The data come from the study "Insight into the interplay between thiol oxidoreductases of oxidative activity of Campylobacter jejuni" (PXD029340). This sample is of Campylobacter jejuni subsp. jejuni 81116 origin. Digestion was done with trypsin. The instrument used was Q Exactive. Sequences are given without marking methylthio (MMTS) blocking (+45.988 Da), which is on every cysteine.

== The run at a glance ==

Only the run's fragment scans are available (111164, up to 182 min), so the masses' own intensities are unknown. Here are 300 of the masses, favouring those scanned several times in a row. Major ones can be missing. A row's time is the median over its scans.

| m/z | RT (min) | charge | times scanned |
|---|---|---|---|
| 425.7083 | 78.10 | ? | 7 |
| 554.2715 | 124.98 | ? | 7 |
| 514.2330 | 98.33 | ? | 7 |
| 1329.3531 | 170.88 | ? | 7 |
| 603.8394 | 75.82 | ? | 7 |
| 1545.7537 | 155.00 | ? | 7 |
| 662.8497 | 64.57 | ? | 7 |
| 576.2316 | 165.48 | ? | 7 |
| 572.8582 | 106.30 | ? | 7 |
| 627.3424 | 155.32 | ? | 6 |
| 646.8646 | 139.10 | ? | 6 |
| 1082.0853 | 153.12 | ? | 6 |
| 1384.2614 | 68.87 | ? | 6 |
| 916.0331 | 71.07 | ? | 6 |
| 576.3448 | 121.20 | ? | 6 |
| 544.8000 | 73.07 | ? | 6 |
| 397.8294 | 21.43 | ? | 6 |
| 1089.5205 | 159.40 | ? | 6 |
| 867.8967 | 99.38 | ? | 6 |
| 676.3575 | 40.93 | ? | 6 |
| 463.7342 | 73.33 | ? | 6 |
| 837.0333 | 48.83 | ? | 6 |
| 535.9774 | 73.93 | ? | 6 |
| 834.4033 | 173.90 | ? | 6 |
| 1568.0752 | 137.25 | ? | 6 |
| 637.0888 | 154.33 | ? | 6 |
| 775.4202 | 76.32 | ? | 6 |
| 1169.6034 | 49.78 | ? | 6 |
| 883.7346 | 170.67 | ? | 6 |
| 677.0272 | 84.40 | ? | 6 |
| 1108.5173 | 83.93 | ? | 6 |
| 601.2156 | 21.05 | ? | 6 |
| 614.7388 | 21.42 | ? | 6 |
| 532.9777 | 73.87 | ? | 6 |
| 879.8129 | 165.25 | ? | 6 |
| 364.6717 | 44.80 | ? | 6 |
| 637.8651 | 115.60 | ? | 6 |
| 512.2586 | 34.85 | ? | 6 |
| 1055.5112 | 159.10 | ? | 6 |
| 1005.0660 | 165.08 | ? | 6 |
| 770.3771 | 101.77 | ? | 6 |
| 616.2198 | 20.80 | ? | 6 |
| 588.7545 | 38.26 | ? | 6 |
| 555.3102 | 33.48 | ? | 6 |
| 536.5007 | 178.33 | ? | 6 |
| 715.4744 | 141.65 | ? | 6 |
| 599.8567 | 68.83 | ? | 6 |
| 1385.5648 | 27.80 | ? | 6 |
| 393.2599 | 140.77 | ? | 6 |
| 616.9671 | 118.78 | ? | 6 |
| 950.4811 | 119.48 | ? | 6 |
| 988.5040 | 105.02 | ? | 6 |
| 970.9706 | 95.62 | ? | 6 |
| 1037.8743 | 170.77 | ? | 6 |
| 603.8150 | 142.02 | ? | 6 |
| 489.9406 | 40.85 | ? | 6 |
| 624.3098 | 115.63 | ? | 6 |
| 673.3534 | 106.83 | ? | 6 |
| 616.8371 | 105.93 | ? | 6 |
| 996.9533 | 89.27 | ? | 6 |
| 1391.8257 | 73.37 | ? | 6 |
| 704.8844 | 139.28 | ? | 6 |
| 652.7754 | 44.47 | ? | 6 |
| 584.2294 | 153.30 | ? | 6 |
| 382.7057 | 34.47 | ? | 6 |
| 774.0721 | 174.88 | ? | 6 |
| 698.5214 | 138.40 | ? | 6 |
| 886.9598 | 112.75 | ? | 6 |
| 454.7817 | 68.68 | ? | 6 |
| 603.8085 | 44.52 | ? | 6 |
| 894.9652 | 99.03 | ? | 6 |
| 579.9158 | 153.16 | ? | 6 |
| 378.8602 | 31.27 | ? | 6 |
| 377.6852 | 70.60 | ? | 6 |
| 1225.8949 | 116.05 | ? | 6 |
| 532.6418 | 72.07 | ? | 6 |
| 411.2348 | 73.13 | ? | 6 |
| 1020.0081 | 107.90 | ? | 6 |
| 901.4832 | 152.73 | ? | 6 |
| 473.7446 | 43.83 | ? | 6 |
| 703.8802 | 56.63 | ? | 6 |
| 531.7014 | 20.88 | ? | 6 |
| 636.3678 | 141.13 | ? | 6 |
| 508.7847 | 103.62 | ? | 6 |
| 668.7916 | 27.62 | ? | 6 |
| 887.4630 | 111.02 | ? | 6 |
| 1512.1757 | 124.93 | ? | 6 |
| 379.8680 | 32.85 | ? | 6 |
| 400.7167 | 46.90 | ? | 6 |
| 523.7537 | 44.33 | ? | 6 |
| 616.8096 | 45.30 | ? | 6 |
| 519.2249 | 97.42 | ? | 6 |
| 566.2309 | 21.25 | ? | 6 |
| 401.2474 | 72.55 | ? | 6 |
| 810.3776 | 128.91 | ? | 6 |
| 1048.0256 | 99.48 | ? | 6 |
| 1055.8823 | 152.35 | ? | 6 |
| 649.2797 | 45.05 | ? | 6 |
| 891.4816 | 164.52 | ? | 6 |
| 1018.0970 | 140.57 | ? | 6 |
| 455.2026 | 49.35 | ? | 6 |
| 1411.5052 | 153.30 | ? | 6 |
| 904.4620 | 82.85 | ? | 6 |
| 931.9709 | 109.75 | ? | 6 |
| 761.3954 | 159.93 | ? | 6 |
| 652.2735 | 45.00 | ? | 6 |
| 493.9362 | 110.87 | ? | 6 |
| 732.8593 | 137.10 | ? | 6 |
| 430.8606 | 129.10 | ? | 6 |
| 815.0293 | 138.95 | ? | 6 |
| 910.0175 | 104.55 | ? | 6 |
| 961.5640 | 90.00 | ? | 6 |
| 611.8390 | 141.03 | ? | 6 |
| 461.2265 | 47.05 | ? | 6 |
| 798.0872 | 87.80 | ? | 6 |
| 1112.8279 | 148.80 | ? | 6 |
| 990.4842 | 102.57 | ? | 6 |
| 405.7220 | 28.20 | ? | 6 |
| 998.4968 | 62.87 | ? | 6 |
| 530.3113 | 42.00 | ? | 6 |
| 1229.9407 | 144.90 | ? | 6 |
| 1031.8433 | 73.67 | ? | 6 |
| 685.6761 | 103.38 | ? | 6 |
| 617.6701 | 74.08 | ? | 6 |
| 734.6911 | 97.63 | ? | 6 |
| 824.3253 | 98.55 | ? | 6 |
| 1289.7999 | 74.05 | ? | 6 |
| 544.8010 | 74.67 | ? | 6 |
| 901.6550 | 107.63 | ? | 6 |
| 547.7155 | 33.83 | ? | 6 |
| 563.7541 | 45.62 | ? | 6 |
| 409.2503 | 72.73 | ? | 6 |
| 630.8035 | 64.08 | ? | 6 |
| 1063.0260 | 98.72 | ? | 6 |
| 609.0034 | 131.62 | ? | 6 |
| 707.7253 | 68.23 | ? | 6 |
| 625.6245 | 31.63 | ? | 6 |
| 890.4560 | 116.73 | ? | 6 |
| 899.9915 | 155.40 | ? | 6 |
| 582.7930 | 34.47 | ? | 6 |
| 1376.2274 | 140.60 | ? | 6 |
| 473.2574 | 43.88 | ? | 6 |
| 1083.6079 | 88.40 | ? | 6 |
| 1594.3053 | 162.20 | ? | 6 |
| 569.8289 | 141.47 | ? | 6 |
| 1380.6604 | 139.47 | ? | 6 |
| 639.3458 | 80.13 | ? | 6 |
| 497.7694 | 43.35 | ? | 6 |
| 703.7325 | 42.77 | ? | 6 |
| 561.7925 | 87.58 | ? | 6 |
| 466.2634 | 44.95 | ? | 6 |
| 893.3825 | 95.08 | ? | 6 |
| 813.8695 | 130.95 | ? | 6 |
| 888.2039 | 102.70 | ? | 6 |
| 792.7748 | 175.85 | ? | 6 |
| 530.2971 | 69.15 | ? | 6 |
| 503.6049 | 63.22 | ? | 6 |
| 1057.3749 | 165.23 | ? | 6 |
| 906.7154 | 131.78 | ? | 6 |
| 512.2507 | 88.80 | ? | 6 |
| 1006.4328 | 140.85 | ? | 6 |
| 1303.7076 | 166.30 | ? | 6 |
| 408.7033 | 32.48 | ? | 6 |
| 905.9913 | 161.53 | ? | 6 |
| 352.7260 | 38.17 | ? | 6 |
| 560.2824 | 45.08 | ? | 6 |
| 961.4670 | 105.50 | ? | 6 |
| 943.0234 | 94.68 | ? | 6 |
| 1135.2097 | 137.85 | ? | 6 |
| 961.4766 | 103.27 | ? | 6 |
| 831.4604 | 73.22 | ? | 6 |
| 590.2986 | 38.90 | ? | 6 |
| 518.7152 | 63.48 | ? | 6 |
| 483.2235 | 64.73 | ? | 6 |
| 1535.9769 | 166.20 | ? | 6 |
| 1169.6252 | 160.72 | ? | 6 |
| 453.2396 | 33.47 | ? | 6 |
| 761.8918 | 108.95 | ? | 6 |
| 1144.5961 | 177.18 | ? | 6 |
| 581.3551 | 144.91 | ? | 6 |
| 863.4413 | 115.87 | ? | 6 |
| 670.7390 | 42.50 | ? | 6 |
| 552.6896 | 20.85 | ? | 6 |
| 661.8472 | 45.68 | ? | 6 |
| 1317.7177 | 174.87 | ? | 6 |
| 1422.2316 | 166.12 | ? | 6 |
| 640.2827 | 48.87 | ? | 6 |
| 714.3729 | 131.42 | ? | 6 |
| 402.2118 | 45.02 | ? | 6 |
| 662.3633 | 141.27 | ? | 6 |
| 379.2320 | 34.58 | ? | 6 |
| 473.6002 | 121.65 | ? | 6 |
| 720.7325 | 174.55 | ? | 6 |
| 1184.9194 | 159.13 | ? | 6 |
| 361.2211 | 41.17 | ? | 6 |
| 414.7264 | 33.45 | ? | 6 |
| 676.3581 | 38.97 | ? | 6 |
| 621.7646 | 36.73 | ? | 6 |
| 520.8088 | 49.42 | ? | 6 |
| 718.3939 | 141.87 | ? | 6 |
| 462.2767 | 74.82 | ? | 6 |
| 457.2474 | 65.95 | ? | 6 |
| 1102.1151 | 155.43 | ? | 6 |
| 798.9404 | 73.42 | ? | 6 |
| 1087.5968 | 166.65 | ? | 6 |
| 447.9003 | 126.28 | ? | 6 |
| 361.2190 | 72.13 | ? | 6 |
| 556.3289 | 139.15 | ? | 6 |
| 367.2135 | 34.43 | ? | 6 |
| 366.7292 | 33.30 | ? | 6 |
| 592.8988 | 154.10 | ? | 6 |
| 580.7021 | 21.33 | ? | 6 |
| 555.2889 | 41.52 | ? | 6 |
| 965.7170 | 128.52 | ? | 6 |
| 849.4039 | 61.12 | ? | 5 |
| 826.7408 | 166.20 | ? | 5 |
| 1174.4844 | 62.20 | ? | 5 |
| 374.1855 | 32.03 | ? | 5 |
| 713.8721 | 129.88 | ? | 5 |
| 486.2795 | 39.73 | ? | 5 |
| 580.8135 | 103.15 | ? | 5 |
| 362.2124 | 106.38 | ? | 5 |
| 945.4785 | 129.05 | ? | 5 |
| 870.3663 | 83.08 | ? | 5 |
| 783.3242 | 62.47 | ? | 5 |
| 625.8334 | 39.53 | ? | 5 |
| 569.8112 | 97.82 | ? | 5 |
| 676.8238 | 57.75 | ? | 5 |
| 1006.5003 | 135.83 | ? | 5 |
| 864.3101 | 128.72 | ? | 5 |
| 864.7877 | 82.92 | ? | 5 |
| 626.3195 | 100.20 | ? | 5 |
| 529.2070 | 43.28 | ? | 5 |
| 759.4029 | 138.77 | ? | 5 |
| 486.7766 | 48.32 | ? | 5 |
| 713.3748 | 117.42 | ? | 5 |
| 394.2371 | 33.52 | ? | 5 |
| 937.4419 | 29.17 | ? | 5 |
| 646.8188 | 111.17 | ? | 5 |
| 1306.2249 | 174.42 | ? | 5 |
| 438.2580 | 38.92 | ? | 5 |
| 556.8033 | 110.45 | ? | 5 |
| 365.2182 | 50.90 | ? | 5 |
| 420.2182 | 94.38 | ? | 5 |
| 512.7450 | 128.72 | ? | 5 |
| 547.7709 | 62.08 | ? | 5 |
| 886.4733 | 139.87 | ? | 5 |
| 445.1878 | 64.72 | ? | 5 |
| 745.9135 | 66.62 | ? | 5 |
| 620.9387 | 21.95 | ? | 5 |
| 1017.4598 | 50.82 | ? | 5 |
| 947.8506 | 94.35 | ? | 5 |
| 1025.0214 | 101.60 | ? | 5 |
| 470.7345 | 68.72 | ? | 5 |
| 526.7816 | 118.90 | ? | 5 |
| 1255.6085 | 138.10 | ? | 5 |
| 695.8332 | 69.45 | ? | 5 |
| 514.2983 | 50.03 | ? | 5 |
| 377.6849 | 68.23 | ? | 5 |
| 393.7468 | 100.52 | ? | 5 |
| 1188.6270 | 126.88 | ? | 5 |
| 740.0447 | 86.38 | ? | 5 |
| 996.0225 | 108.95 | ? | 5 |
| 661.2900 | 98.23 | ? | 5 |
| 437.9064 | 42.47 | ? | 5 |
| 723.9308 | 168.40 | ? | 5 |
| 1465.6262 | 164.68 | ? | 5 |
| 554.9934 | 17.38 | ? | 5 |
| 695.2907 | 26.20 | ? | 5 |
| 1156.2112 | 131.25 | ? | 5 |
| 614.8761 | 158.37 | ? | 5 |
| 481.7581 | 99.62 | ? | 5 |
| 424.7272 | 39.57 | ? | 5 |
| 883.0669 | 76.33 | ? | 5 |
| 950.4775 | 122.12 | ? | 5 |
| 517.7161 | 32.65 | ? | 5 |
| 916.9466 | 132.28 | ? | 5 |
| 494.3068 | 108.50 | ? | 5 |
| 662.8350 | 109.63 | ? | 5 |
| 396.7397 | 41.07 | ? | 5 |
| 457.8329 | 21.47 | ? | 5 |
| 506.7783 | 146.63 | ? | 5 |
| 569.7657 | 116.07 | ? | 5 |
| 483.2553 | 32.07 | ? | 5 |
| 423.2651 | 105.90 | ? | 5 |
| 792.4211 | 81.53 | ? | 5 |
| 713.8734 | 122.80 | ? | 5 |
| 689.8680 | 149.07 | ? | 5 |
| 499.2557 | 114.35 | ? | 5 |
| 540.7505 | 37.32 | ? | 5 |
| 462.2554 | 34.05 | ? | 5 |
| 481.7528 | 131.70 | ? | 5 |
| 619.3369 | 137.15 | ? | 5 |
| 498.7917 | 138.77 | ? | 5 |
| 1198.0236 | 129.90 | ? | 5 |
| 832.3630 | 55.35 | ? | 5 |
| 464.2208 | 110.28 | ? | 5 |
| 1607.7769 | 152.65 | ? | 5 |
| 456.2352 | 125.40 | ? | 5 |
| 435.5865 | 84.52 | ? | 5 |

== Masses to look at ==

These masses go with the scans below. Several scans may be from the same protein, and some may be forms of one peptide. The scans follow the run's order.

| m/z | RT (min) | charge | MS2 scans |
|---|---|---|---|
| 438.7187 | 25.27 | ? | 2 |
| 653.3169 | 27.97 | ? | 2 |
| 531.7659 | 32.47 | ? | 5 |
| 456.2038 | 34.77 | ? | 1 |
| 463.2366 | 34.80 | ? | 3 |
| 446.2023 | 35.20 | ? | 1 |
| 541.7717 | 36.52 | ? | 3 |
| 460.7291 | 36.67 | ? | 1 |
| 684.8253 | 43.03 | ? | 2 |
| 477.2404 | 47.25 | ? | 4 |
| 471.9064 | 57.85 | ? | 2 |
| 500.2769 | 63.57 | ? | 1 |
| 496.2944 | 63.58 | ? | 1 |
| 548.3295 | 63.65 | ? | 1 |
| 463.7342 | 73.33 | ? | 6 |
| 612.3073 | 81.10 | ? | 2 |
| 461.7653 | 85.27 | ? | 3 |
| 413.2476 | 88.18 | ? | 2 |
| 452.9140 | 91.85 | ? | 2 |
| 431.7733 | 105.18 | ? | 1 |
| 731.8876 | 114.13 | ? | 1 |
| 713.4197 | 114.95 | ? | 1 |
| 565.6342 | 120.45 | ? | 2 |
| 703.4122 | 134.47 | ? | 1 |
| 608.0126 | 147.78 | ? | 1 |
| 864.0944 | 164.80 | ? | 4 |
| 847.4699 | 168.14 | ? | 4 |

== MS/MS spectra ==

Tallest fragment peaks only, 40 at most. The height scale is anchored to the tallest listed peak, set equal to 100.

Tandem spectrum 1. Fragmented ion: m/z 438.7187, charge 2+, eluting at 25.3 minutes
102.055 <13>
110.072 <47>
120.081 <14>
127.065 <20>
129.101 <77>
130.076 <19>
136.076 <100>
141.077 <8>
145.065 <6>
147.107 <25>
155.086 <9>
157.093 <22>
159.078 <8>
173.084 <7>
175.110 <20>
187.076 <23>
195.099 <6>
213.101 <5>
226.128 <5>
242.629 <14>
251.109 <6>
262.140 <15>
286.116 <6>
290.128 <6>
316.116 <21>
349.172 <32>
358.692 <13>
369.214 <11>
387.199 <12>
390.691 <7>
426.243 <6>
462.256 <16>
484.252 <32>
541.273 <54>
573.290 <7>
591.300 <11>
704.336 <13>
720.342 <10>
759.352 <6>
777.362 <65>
Ranked matches:
- VGEELSDK | 0.99
Annotation: 262.140 [y2]; 349.172 [y3]; 462.256 [y4]; 591.300 [y5]; 720.342 [y6]; 777.362 [y7]; 573.290 [y5-H2O]; 759.352 [y7-H2O]; 129.101 [a2]; 316.116 [internal GEE]; 102.055 [imm(E)]

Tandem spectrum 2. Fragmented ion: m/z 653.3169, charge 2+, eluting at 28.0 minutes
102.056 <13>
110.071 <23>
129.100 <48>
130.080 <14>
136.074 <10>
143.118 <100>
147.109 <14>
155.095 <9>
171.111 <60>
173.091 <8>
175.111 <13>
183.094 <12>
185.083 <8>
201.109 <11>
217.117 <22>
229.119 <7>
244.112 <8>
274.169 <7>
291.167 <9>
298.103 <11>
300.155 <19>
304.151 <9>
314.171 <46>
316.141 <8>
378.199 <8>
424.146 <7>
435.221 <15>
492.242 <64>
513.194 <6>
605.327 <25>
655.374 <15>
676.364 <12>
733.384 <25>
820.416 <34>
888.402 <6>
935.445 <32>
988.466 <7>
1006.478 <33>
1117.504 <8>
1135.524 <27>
Ranked matches:
- AVEADSGAIGGSGSK | 0.99
Annotation: 291.167 [y3]; 378.199 [y4]; 435.221 [y5]; 492.242 [y6]; 605.327 [y7]; 676.364 [y8]; 733.384 [y9]; 820.416 [y10]; 935.445 [y11]; 1006.478 [y12]; 1135.524 [y13]; 171.111 [b2]; 300.155 [b3]; 217.117 [y2-NH3]; 988.466 [y12-H2O]; 1117.504 [y13-H2O]; 143.118 [a2]; 229.119 [internal VE]; 102.056 [imm(E)]

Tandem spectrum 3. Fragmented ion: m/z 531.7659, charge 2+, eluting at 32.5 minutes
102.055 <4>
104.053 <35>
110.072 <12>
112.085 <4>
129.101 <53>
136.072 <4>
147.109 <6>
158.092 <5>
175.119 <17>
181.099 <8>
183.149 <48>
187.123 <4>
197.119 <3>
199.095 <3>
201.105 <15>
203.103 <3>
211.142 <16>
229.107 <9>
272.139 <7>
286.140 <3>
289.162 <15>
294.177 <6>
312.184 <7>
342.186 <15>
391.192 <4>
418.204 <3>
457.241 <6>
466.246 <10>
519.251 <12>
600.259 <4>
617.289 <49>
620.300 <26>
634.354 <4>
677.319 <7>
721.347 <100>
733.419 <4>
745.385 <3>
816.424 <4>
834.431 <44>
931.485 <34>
Ranked matches:
- MPITTTENR | 0.99
Annotation: 175.119 [y1]; 289.162 [y2]; 418.204 [y3]; 519.251 [y4]; 620.300 [y5]; 721.347 [y6]; 834.431 [y7]; 931.485 [y8]; 466.246 [y8++]; 342.186 [b3]; 158.092 [y1-NH3]; 816.424 [y7-H2O]; 457.241 [y8-H2O++]; 201.105 [a2]; 183.149 [internal PI-CO]; 203.103 [internal TT]; 211.142 [internal PI]; 102.055 [imm(E)]; 104.053 [imm(M)]

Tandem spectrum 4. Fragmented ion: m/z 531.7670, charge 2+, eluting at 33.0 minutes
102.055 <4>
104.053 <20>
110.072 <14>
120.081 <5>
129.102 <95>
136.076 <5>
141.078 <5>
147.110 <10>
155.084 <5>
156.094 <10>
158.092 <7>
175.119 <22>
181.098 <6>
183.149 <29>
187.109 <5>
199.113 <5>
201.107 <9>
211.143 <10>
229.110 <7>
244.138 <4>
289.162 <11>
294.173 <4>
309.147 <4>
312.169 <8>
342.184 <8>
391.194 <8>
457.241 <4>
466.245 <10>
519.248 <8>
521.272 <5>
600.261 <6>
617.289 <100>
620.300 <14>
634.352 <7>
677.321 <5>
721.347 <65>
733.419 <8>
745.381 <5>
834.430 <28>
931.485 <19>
Same precursor as scan 3. The peaks in common include scan 3's y1, y2, y4, y5, y6, y7, y8 and y8++.
Ranked matches:
- MPITTTENR | 0.99
Annotation: 175.119 [y1]; 289.162 [y2]; 519.248 [y4]; 620.300 [y5]; 721.347 [y6]; 834.430 [y7]; 931.485 [y8]; 466.245 [y8++]; 342.184 [b3]; 158.092 [y1-NH3]; 457.241 [y8-H2O++]; 201.107 [a2]; 102.055 [imm(E)]; 104.053 [imm(M)]

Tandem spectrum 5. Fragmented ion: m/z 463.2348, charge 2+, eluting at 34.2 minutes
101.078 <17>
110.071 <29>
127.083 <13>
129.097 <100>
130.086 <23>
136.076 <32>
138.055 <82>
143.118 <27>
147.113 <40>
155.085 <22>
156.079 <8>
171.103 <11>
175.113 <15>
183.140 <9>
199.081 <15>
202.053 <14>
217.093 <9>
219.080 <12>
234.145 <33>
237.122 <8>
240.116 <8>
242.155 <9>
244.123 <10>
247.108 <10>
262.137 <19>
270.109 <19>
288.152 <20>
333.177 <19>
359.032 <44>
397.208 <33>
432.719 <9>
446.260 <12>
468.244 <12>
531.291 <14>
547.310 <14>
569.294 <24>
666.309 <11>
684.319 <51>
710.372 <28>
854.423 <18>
Ranked matches:
- AGLDTAYSK | 0.99
Annotation: 147.113 [y1]; 234.145 [y2]; 397.208 [y3]; 468.244 [y4]; 569.294 [y5]; 684.319 [y6]; 854.423 [y8]; 130.086 [y1-NH3]; 666.309 [y6-H2O]; 136.076 [imm(Y)]

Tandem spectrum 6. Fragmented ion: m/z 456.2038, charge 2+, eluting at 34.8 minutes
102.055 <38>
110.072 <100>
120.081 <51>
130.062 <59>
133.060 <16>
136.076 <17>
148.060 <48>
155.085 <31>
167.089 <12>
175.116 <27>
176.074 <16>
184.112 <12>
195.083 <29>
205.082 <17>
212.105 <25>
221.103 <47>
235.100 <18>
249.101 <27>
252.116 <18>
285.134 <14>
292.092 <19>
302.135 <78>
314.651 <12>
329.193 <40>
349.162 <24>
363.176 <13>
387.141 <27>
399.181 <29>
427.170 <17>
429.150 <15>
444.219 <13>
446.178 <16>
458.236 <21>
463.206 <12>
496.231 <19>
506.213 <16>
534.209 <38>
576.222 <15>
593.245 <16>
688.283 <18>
Ranked matches:
- NPNHFPGE | 0.99
Annotation: 148.060 [y1]; 205.082 [y2]; 302.135 [y3]; 399.181 [y7++]; 212.105 [b2]; 463.206 [b4]; 446.178 [b4-NH3]; 593.245 [b5-NH3]; 349.162 [internal PNH]; 496.231 [internal PNHF]; 102.055 [imm(E)]; 110.072 [imm(H)]; 120.081 [imm(F)]

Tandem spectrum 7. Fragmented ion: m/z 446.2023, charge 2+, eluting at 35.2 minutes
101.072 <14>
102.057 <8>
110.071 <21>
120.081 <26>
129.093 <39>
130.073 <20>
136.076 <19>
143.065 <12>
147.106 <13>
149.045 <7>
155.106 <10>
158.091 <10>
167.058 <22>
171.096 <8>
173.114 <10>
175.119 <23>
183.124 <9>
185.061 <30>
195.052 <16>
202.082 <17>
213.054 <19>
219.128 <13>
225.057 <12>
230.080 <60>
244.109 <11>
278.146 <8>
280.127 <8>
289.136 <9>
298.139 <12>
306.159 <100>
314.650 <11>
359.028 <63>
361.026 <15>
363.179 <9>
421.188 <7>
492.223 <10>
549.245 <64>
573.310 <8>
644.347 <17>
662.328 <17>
Ranked matches:
- DNIGADMR | 0.99
Annotation: 175.119 [y1]; 306.159 [y2]; 421.188 [y3]; 492.223 [y4]; 549.245 [y5]; 662.328 [y6]; 230.080 [b2]; 158.091 [y1-NH3]; 289.136 [y2-NH3]; 202.082 [a2]

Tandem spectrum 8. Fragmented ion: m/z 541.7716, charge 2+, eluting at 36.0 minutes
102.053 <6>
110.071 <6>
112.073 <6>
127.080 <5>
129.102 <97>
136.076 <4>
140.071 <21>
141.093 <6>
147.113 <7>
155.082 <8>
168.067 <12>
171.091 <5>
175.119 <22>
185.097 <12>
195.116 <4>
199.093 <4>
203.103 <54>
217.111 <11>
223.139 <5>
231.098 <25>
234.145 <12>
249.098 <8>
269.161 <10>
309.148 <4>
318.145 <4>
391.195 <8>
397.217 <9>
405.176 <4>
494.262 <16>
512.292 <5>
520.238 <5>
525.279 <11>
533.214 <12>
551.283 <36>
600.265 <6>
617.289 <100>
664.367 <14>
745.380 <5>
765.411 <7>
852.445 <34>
Ranked matches:
- TESTLGPYSK | 0.99
Annotation: 147.113 [y1]; 234.145 [y2]; 494.262 [y4]; 551.283 [y5]; 664.367 [y6]; 765.411 [y7]; 852.445 [y8]; 231.098 [b2]; 129.102 [y1-H2O]; 203.103 [a2]; 318.145 [internal GPY]; 405.176 [internal GPYS]; 136.076 [imm(Y)]

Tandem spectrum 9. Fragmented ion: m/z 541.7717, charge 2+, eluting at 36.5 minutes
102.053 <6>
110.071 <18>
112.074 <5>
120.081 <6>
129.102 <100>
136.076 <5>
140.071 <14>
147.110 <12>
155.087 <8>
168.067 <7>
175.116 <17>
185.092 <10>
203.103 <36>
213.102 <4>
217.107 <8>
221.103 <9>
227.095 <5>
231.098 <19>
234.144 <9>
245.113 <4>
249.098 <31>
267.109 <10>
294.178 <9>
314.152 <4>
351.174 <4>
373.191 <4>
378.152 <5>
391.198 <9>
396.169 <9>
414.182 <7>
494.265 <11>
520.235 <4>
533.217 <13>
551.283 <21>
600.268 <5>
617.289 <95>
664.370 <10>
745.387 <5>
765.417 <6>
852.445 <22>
The same precursor as scan 8. The peaks in common include that scan's b2, y1, y2, y4, y5, y6, y7 and y8.
Ranked matches:
- TESTLGPYSK | 0.99
Annotation: 147.110 [y1]; 234.144 [y2]; 494.265 [y4]; 551.283 [y5]; 664.370 [y6]; 765.417 [y7]; 852.445 [y8]; 231.098 [b2]; 129.102 [y1-H2O]; 203.103 [a2]; 136.076 [imm(Y)]

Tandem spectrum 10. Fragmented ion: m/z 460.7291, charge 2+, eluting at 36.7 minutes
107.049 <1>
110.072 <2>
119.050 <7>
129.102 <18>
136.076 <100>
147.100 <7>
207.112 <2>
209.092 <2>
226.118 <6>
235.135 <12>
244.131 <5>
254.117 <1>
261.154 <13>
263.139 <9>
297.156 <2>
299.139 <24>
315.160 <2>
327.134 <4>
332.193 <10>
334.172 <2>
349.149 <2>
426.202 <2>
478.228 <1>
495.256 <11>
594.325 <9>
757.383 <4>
Ranked matches:
- YYVYANK | 0.99
Annotation: 261.154 [y2]; 332.193 [y3]; 495.256 [y4]; 594.325 [y5]; 757.383 [y6]; 327.134 [b2]; 426.202 [b3]; 129.102 [y1-H2O]; 244.131 [y2-NH3]; 478.228 [y4-NH3]; 299.139 [a2]; 263.139 [internal YV]; 349.149 [internal YAN]; 136.076 [imm(Y)]

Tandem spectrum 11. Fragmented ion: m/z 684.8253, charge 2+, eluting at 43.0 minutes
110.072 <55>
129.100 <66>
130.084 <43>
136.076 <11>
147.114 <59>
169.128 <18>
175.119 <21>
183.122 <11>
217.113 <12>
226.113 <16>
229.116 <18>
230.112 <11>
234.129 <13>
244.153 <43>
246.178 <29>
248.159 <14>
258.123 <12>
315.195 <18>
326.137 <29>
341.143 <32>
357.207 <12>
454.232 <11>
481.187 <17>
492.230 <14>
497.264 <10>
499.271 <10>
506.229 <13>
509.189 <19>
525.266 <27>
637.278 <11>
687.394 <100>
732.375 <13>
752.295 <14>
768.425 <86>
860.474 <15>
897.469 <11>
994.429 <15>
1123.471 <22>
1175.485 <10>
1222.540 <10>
Ranked matches:
- (-17.03)-QEMHKDLEEVK | 0.99
Annotation: 147.114 [y1]; 246.178 [y2]; 732.375 [y6]; 860.474 [y7]; 499.271 [y8++]; 509.189 [b4]; 637.278 [b5]; 752.295 [b6]; 994.429 [b8]; 1123.471 [b9]; 1222.540 [b10]; 130.084 [y1-NH3]; 357.207 [y3-H2O]; 481.187 [a4]; 110.072 [imm(H)]

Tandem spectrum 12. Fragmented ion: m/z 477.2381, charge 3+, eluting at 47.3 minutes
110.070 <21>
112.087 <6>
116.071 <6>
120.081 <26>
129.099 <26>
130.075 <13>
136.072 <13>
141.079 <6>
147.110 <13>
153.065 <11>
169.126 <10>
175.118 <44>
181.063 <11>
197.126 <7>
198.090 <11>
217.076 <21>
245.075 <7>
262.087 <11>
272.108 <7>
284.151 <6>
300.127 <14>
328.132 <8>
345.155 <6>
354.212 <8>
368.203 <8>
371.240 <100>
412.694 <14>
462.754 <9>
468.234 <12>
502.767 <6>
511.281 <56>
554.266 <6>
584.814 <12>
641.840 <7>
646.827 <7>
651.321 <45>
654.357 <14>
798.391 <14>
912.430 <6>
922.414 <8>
Ranked matches:
- M(+15.99)NFPNRPADPVR | 0.99
Annotation: 175.118 [y1]; 371.240 [y3]; 654.357 [y6]; 462.754 [y8++]; 511.281 [y9++]; 584.814 [y10++]; 641.840 [y11++]; 262.087 [b2]; 354.212 [y3-NH3]; 502.767 [y9-NH3++]; 345.155 [b3-CH4SO]; 368.203 [internal PNR]; 651.321 [internal PNRPAD]; 112.087 [imm(R-NH3)]; 120.081 [imm(F)]

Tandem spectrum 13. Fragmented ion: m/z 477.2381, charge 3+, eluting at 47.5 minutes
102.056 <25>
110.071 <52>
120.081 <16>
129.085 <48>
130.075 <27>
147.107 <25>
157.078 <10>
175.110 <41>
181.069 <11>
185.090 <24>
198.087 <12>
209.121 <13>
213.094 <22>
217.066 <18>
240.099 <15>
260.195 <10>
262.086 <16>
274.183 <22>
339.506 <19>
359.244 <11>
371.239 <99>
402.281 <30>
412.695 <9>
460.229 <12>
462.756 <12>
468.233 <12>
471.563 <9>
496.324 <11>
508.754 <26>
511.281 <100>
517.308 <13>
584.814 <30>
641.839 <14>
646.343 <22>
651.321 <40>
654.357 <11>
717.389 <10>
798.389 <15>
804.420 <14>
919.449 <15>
Same precursor as scan 12 and at about the same time. The peaks in common include that scan's b2, y3, y6, y8++, y9++, y10++ and y11++.
Ranked matches:
- M(+15.99)NFPNRPADPVR | 0.99
Annotation: 274.183 [y2]; 371.239 [y3]; 654.357 [y6]; 462.756 [y8++]; 511.281 [y9++]; 584.814 [y10++]; 641.839 [y11++]; 262.086 [b2]; 129.085 [y2-NH3++]; 198.087 [b2-CH4SO]; 471.563 [precursor-NH3+++]; 651.321 [internal PNRPAD]; 120.081 [imm(F)]

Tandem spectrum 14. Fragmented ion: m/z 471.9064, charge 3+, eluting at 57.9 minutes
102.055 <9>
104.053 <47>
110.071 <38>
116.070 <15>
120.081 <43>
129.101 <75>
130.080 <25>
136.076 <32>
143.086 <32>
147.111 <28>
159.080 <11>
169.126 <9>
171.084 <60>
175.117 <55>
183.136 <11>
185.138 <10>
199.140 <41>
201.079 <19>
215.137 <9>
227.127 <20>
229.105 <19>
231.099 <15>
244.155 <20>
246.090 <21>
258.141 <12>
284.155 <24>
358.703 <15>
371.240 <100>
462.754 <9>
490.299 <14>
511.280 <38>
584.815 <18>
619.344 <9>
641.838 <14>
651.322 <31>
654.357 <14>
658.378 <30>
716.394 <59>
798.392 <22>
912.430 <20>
Compared with scan 12, the neutral mass is about 16.00 Da lighter. Recurring here: scan 12's y1, y3, y6, y8++, y9++, y10++ and y11++. Shifted by that mass: scan 12's b2 to 246.090.
Ranked matches:
- MNFPNRPADPVR | 0.99
Annotation: 175.117 [y1]; 371.240 [y3]; 654.357 [y6]; 462.754 [y8++]; 511.280 [y9++]; 584.815 [y10++]; 641.838 [y11++]; 246.090 [b2]; 651.322 [internal PNRPAD]; 104.053 [imm(M)]; 120.081 [imm(F)]

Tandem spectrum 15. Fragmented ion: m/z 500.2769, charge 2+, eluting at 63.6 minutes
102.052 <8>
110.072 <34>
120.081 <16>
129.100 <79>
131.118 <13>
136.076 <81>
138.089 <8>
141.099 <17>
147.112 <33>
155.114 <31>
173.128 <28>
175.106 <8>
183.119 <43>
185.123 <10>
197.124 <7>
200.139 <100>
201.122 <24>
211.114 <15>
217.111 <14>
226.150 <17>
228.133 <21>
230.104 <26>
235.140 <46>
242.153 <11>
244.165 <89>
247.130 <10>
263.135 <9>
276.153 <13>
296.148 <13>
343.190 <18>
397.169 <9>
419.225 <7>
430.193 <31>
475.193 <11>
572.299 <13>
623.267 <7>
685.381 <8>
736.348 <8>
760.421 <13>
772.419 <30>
Ranked matches:
- NLSINDVPK | 0.99
Annotation: 147.112 [y1]; 244.165 [y2]; 572.299 [y5]; 685.381 [y6]; 772.419 [y7]; 228.133 [b2]; 129.100 [y1-H2O]; 200.139 [a2]; 430.193 [internal SIND]

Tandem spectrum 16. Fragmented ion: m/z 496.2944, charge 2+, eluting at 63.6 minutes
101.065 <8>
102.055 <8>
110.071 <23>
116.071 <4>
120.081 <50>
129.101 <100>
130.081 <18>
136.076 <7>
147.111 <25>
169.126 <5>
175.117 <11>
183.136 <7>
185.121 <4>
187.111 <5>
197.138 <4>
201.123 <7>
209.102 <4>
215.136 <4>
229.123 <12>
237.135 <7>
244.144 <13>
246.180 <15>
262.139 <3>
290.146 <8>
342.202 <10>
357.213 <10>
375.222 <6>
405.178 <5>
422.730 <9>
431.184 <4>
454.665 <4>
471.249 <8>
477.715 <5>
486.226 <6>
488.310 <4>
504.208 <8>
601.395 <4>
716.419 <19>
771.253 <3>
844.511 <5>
Ranked matches:
- FKDLIEVK | 0.99
Annotation: 147.111 [y1]; 246.180 [y2]; 375.222 [y3]; 488.310 [y4]; 601.395 [y5]; 716.419 [y6]; 844.511 [y7]; 129.101 [y1-H2O]; 357.213 [y3-H2O]; 342.202 [internal DLI]; 102.055 [imm(E)]; 120.081 [imm(F)]

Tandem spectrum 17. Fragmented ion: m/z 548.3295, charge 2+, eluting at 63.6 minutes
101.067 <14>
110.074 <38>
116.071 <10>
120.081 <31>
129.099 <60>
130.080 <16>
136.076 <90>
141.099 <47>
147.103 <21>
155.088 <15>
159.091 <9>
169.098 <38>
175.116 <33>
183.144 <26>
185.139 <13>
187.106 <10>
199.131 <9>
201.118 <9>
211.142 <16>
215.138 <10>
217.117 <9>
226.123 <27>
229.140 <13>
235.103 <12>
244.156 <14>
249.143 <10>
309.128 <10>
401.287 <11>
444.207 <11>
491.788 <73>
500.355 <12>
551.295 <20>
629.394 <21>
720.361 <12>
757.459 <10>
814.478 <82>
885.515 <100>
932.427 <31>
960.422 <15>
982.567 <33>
Ranked matches:
- IPAGQEVILR | 0.99
Annotation: 175.116 [y1]; 401.287 [y3]; 500.355 [y4]; 629.394 [y5]; 757.459 [y6]; 814.478 [y7]; 885.515 [y8]; 982.567 [y9]; 491.788 [y9++]; 211.142 [b2]

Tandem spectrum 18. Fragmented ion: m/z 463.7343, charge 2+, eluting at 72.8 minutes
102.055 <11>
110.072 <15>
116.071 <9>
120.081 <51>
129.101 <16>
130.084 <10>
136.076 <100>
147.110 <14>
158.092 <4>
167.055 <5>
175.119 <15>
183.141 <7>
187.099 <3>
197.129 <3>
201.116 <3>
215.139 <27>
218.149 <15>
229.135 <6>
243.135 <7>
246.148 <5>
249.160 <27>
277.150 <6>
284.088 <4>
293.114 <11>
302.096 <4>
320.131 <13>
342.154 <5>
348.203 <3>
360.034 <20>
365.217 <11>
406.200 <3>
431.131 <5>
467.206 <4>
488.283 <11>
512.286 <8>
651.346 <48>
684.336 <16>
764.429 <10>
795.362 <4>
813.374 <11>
Ranked matches:
- LEGDFFAK | 0.99
Annotation: 147.110 [y1]; 218.149 [y2]; 365.217 [y3]; 512.286 [y4]; 684.336 [y6]; 813.374 [y7]; 243.135 [b2]; 129.101 [y1-H2O]; 795.362 [y7-H2O]; 215.139 [a2]; 284.088 [internal EGD-H2O]; 302.096 [internal EGD]; 102.055 [imm(E)]; 120.081 [imm(F)]

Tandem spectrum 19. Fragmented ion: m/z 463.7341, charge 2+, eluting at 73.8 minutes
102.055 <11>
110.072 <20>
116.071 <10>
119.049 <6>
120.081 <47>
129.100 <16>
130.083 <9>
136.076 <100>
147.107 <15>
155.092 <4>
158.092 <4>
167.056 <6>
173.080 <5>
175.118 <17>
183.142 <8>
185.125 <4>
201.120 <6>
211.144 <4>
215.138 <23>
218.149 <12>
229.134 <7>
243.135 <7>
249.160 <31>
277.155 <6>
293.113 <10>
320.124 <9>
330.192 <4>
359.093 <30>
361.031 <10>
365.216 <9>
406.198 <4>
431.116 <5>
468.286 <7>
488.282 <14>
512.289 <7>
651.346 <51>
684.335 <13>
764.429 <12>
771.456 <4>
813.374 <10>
Same precursor as scan 18. Recurring here: scan 18's b2, y2, y3, y4, y6 and y7.
Ranked matches:
- LEGDFFAK | 0.99
Annotation: 218.149 [y2]; 365.216 [y3]; 512.289 [y4]; 684.335 [y6]; 813.374 [y7]; 243.135 [b2]; 201.120 [y2-NH3]; 215.138 [a2]; 320.124 [internal GDF]; 102.055 [imm(E)]; 120.081 [imm(F)]

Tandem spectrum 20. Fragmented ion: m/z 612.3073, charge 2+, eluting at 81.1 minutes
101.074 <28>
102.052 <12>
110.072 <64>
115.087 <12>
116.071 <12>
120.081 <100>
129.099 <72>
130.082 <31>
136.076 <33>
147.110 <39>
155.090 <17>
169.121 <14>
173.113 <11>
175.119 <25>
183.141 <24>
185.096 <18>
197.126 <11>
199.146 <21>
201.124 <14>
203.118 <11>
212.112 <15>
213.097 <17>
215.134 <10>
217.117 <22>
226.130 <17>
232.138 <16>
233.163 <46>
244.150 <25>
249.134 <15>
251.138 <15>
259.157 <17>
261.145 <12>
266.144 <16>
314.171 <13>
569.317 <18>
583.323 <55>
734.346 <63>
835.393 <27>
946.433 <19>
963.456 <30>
Ranked matches:
- FIQTPFEEGR | 0.99
Annotation: 175.119 [y1]; 232.138 [y2]; 734.346 [y6]; 835.393 [y7]; 963.456 [y8]; 946.433 [y8-NH3]; 233.163 [a2]; 120.081 [imm(F)]

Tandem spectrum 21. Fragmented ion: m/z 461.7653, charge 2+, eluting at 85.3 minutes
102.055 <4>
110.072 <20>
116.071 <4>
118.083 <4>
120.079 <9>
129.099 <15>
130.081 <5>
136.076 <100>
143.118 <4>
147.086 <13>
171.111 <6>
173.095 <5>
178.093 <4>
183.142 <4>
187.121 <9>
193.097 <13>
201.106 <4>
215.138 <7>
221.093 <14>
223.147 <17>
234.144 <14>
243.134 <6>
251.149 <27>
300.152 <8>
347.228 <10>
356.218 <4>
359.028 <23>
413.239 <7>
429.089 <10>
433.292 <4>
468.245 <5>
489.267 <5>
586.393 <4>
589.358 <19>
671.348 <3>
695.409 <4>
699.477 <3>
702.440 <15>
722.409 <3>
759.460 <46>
Ranked matches:
- YGIELLSK | 0.80
- something else | 0.20
Annotation: 234.144 [y2]; 347.228 [y3]; 589.358 [y5]; 702.440 [y6]; 759.460 [y7]; 221.093 [b2]; 193.097 [a2]; 215.138 [internal IE-CO]; 243.134 [internal IE]; 356.218 [internal IEL]; 413.239 [internal GIEL]; 102.055 [imm(E)]; 136.076 [imm(Y)]

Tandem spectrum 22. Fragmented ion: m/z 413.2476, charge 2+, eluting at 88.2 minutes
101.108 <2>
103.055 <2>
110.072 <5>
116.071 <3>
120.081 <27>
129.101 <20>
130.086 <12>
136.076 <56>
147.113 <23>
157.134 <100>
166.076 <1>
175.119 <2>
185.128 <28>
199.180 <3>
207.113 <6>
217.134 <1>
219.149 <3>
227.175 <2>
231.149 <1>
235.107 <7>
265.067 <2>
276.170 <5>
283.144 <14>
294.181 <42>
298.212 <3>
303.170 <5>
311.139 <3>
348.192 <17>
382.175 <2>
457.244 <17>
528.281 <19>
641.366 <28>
Ranked matches:
- AILAYFK | 0.99
Annotation: 147.113 [y1]; 294.181 [y2]; 457.244 [y3]; 528.281 [y4]; 641.366 [y5]; 185.128 [b2]; 298.212 [b3]; 129.101 [y1-H2O]; 130.086 [y1-NH3]; 276.170 [y2-H2O]; 157.134 [a2]; 199.180 [internal IL-CO]; 207.113 [internal AY-CO]; 227.175 [internal IL]; 235.107 [internal AY]; 283.144 [internal YF-CO]; 311.139 [internal YF]; 348.192 [internal LAY]; 382.175 [internal AYF]; 101.108 [imm(K)]; 120.081 [imm(F)]; 136.076 [imm(Y)]

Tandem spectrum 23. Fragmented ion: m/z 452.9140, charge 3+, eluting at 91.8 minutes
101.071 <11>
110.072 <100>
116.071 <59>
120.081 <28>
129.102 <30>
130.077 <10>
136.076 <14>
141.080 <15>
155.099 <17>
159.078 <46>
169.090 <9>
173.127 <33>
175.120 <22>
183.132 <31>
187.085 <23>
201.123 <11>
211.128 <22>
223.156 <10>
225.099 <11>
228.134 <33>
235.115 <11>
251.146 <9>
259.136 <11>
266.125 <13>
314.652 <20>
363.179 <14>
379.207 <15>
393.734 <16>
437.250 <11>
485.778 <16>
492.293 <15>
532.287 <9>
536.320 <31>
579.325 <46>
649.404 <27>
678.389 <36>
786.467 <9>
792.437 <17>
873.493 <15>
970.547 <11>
Ranked matches:
- DASLPSHIFLTR | 0.99
Annotation: 175.120 [y1]; 536.320 [y4]; 649.404 [y5]; 786.467 [y6]; 393.734 [y6++]; 873.493 [y7]; 437.250 [y7++]; 970.547 [y8]; 485.778 [y8++]; 532.287 [b10-H2O++]; 159.078 [a2]; 110.072 [imm(H)]; 120.081 [imm(F)]

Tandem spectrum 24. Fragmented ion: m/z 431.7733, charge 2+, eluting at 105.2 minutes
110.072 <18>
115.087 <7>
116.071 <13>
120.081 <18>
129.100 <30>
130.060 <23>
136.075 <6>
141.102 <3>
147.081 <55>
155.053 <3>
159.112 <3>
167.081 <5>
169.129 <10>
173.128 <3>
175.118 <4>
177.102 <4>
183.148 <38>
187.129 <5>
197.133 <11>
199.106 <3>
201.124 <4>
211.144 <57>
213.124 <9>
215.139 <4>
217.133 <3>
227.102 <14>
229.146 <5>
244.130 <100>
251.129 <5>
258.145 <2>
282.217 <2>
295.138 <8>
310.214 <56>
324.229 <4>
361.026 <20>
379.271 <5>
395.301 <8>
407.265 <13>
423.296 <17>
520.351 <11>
Ranked matches:
- KDVLFIK | 0.80
- something else | 0.20
Annotation: 407.265 [y3]; 520.351 [y4]; 310.214 [y5++]; 244.130 [b2]; 227.102 [b2-NH3]; 120.081 [imm(F)]

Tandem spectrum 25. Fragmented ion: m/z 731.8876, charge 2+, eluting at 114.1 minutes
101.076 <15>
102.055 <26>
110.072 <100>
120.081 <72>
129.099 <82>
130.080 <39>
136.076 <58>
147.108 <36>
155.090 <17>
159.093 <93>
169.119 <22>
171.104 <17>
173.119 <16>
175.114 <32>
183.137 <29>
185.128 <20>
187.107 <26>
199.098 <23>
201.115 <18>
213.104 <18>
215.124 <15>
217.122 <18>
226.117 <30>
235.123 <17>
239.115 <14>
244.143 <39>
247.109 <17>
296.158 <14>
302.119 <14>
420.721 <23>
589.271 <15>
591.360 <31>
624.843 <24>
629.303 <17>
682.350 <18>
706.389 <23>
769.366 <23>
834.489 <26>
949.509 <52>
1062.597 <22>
Ranked matches:
- VDWLDKDGFVLR | 0.99
Annotation: 591.360 [y5]; 706.389 [y6]; 834.489 [y7]; 949.509 [y8]; 1062.597 [y9]; 624.843 [y10++]; 682.350 [y11++]; 629.303 [b5]; 187.107 [a2]; 120.081 [imm(F)]; 159.093 [imm(W)]

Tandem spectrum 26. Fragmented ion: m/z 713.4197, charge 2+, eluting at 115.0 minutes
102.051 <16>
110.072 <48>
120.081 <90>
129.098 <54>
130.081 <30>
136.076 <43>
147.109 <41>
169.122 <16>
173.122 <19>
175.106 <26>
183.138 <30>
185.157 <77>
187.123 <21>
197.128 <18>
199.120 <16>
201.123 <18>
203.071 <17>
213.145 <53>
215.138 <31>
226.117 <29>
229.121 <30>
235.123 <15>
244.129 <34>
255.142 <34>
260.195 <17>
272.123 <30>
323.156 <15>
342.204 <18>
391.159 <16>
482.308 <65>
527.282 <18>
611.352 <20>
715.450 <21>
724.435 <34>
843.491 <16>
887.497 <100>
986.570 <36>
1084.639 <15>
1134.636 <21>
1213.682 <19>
Ranked matches:
- LVELQNNILELK | 0.90
Annotation: 260.195 [y2]; 843.491 [y7]; 1084.639 [y9]; 1213.682 [y10]; 342.204 [b3]

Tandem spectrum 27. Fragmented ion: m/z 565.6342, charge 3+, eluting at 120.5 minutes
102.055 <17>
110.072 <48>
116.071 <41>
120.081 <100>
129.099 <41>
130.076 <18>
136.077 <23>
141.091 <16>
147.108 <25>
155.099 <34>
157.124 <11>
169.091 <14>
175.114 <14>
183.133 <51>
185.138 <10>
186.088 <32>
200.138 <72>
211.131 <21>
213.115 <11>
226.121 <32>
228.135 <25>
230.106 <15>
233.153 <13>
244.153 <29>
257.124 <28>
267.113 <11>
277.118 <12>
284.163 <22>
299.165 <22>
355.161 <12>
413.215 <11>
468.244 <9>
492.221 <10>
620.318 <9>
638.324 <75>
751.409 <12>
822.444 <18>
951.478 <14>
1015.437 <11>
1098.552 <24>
Ranked matches:
- NLANALFEALPQEHK | 0.99
Annotation: 638.324 [y5]; 751.409 [y6]; 822.444 [y7]; 951.478 [y8]; 1098.552 [y9]; 228.135 [b2]; 413.215 [b4]; 620.318 [y5-H2O]; 200.138 [a2]; 186.088 [internal AN]; 257.124 [internal ANA]; 277.118 [internal FE]; 355.161 [internal PQE]; 468.244 [internal LPQE]; 492.221 [internal PQEH]; 102.055 [imm(E)]; 110.072 [imm(H)]; 120.081 [imm(F)]

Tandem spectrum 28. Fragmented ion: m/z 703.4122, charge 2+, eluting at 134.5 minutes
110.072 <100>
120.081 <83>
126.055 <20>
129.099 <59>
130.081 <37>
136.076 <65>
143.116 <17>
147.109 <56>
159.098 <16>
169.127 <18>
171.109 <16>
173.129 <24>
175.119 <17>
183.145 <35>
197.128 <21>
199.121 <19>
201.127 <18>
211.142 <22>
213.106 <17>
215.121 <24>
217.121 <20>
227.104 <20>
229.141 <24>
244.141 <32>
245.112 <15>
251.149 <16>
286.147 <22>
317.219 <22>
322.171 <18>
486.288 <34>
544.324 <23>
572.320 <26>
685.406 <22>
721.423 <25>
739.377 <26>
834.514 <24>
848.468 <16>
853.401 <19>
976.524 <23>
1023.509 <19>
Ranked matches:
- (-17.03)-QLPLHLYQIGLK | 0.99
Annotation: 317.219 [y3]; 721.423 [y6]; 834.514 [y7]; 486.288 [y8++]; 572.320 [b5]; 685.406 [b6]; 848.468 [b7]; 976.524 [b8]; 197.128 [a2]; 544.324 [a5]; 110.072 [imm(H)]; 136.076 [imm(Y)]

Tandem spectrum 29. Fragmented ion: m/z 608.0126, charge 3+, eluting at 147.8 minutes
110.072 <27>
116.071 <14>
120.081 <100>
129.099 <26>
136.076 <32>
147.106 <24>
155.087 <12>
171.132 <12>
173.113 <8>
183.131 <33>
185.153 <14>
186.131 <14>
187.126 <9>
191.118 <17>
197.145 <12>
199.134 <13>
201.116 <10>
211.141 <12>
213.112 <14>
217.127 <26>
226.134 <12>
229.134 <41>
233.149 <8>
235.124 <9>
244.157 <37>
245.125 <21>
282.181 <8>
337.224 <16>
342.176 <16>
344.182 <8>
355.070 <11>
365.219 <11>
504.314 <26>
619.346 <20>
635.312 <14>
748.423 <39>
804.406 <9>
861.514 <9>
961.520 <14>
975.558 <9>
Ranked matches:
- KYVIPFLNVLNNYPK | 0.90
Annotation: 635.312 [y5]; 961.520 [y8]; 504.314 [b4]; 748.423 [b6]; 861.514 [b7]; 975.558 [b8]; 342.176 [internal LNN]; 120.081 [imm(F)]; 136.076 [imm(Y)]

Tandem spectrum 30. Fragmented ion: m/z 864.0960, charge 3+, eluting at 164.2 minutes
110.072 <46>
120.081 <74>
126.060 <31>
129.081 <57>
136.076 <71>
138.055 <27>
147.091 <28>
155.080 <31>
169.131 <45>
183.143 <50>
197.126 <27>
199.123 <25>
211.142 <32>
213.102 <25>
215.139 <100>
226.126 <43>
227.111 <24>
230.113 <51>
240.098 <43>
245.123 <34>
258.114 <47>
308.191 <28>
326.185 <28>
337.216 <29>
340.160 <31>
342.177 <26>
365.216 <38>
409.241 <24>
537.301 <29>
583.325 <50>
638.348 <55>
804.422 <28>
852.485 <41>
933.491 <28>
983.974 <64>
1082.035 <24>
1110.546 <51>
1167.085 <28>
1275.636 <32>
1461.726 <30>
Ranked matches:
- EQLGPVTQEFWDNLEKETASLR | 0.90
Annotation: 933.491 [y8]; 1275.636 [y11]; 1461.726 [y12]; 983.974 [y16++]; 1082.035 [y18++]; 1110.546 [y19++]; 1167.085 [y20++]; 240.098 [b2-H2O]; 230.113 [a2]; 120.081 [imm(F)]

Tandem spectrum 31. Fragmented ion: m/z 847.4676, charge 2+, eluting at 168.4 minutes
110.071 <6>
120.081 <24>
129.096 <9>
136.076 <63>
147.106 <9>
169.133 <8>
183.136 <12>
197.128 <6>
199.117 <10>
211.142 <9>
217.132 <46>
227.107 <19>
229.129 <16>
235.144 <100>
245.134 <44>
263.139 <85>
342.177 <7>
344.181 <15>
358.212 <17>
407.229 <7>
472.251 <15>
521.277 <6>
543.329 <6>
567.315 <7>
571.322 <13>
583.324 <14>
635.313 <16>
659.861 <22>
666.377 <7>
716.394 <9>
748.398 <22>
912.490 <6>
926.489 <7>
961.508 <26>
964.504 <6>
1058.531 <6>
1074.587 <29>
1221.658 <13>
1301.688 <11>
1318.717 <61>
Ranked matches:
- YVIPFLNVLNNYPK | 0.99
Annotation: 407.229 [y3]; 521.277 [y4]; 635.313 [y5]; 748.398 [y6]; 961.508 [y8]; 1074.587 [y9]; 1221.658 [y10]; 1318.717 [y11]; 659.861 [y11++]; 716.394 [y12++]; 263.139 [b2]; 1301.688 [y11-NH3]; 358.212 [b3-H2O]; 235.144 [a2]; 211.142 [internal IP]; 342.177 [internal LNN]; 571.322 [internal PFLNV]; 120.081 [imm(F)]; 136.076 [imm(Y)]

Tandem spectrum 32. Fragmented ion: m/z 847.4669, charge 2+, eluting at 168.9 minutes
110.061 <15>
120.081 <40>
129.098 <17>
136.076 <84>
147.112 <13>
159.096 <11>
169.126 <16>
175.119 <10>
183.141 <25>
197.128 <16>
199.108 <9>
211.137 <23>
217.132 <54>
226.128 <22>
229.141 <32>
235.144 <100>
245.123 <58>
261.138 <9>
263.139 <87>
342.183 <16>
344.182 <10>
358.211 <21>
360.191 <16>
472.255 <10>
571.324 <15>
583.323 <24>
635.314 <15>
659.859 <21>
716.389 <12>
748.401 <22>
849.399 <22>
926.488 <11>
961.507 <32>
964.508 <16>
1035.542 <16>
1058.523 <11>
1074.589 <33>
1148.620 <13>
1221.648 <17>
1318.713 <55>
Same precursor as scan 31. The peaks in common include scan 31's b2, y5, y6, y8, y9, y10, y11 and y11++.
Ranked matches:
- YVIPFLNVLNNYPK | 0.99
Annotation: 147.112 [y1]; 635.314 [y5]; 748.401 [y6]; 961.507 [y8]; 1074.589 [y9]; 1221.648 [y10]; 1318.713 [y11]; 659.859 [y11++]; 263.139 [b2]; 358.211 [b3-H2O]; 235.144 [a2]; 472.255 [internal PFLN]; 571.324 [internal PFLNV]; 120.081 [imm(F)]; 136.076 [imm(Y)]

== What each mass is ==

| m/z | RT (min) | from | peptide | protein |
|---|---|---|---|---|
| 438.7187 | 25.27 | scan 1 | VGEELSDK | C-type cytochrome (A0A5Y8XRP3) |
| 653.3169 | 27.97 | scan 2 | AVEADSGAIGGSGSK | proS |
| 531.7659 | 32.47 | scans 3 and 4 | MPITTTENR | C-type cytochrome (A0A5Y8XRP3) |
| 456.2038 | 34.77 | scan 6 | NPNHFPGE | C-type cytochrome (A0A5Y8XRP3) |
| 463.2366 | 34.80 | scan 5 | AGLDTAYSK | C-type cytochrome (A0A5Y8XRP3) |
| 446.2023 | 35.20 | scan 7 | DNIGADMR | fdx |
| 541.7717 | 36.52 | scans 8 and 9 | TESTLGPYSK | C-type cytochrome (A0A5Y8XRP3) |
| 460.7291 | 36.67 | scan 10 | YYVYANK | fdx |
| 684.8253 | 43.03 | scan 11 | (-17.03)-QEMHKDLEEVK | APOA1 of Bos taurus, a contaminant |
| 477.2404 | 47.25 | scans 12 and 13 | M(+15.99)NFPNRPADPVR | C-type cytochrome (A0A5Y8XRP3) |
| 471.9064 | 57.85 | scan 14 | MNFPNRPADPVR | C-type cytochrome (A0A5Y8XRP3) |
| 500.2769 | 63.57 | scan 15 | NLSINDVPK | C-type cytochrome (A0A5Y8XRP3) |
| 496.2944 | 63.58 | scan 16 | FKDLIEVK | proS |
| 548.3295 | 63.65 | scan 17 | IPAGQEVILR | DUF1425 domain-containing protein (A0A5T0IPY0) |
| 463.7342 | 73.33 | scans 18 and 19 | LEGDFFAK | C-type cytochrome (A0A5Y8XRP3) |
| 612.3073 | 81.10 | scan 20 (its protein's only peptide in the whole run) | FIQTPFEEGR | rpiB (rests on one peptide) |
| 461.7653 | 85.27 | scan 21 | YGIELLSK (uncertain) | C-type cytochrome (A0A5Y8XRP3), if the peptide is right |
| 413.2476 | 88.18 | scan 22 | AILAYFK | C-type cytochrome (A0A5Y8XRP3) |
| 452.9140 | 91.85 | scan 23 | DASLPSHIFLTR | proS |
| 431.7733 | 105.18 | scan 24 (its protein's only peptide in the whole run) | KDVLFIK (uncertain) | DUF2972 domain-containing protein (A0A624F5R5), if the peptide is right (rests on one peptide) |
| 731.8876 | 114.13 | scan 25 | VDWLDKDGFVLR | DUF1425 domain-containing protein (A0A5T0IPY0) |
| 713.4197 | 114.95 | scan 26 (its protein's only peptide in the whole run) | LVELQNNILELK | L-lactate dehydrogenase (A0A3Z9I4L5) (rests on one peptide) |
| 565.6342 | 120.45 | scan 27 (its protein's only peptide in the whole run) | NLANALFEALPQEHK | thyX (rests on one peptide) |
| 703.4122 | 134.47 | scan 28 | (-17.03)-QLPLHLYQIGLK | proS |
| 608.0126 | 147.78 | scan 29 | KYVIPFLNVLNNYPK | C-type cytochrome (A0A5Y8XRP3) |
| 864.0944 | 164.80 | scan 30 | EQLGPVTQEFWDNLEKETASLR | APOA1 of Bos taurus, a contaminant |
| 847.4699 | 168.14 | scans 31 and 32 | YVIPFLNVLNNYPK | C-type cytochrome (A0A5Y8XRP3) |

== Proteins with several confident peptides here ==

- Scans 1, 3, 4, 5, 6, 8, 9, 12, 13, 14, 15, 18, 19, 22, 29, 31 and 32: 11 peptides of C-type cytochrome (FZL57_06980, A0A5Y8XRP3). These scans cover residues 26-33, 54-62, 79-88, 115-129, 164-170, 184-203, 292-309 and 340-347 of its 347 residues. Scan 21 may belong here too.
- Scans 2, 16, 23 and 28: 4 peptides of Proline--tRNA ligase (proS, A8FKW6). These scans cover residues 17-28, 127-138, 194-208 and 383-390 of its 568 residues.
- Scans 7 and 10: 2 peptides of Ferredoxin (fdx, Q9ZI14). These scans cover residues 37-43 and 79-86 of its 94 residues.
- Scans 11 and 30: 2 peptides of Apolipoprotein A-I (APOA1, P15497, Bos taurus), a common contaminant. These scans cover residues 85-117 of its 265 residues.
- Scans 17 and 25: 2 peptides of DUF1425 domain-containing protein (F0J77_07160, A0A5T0IPY0). These scans cover residues 71-82 and 94-103 of its 122 residues.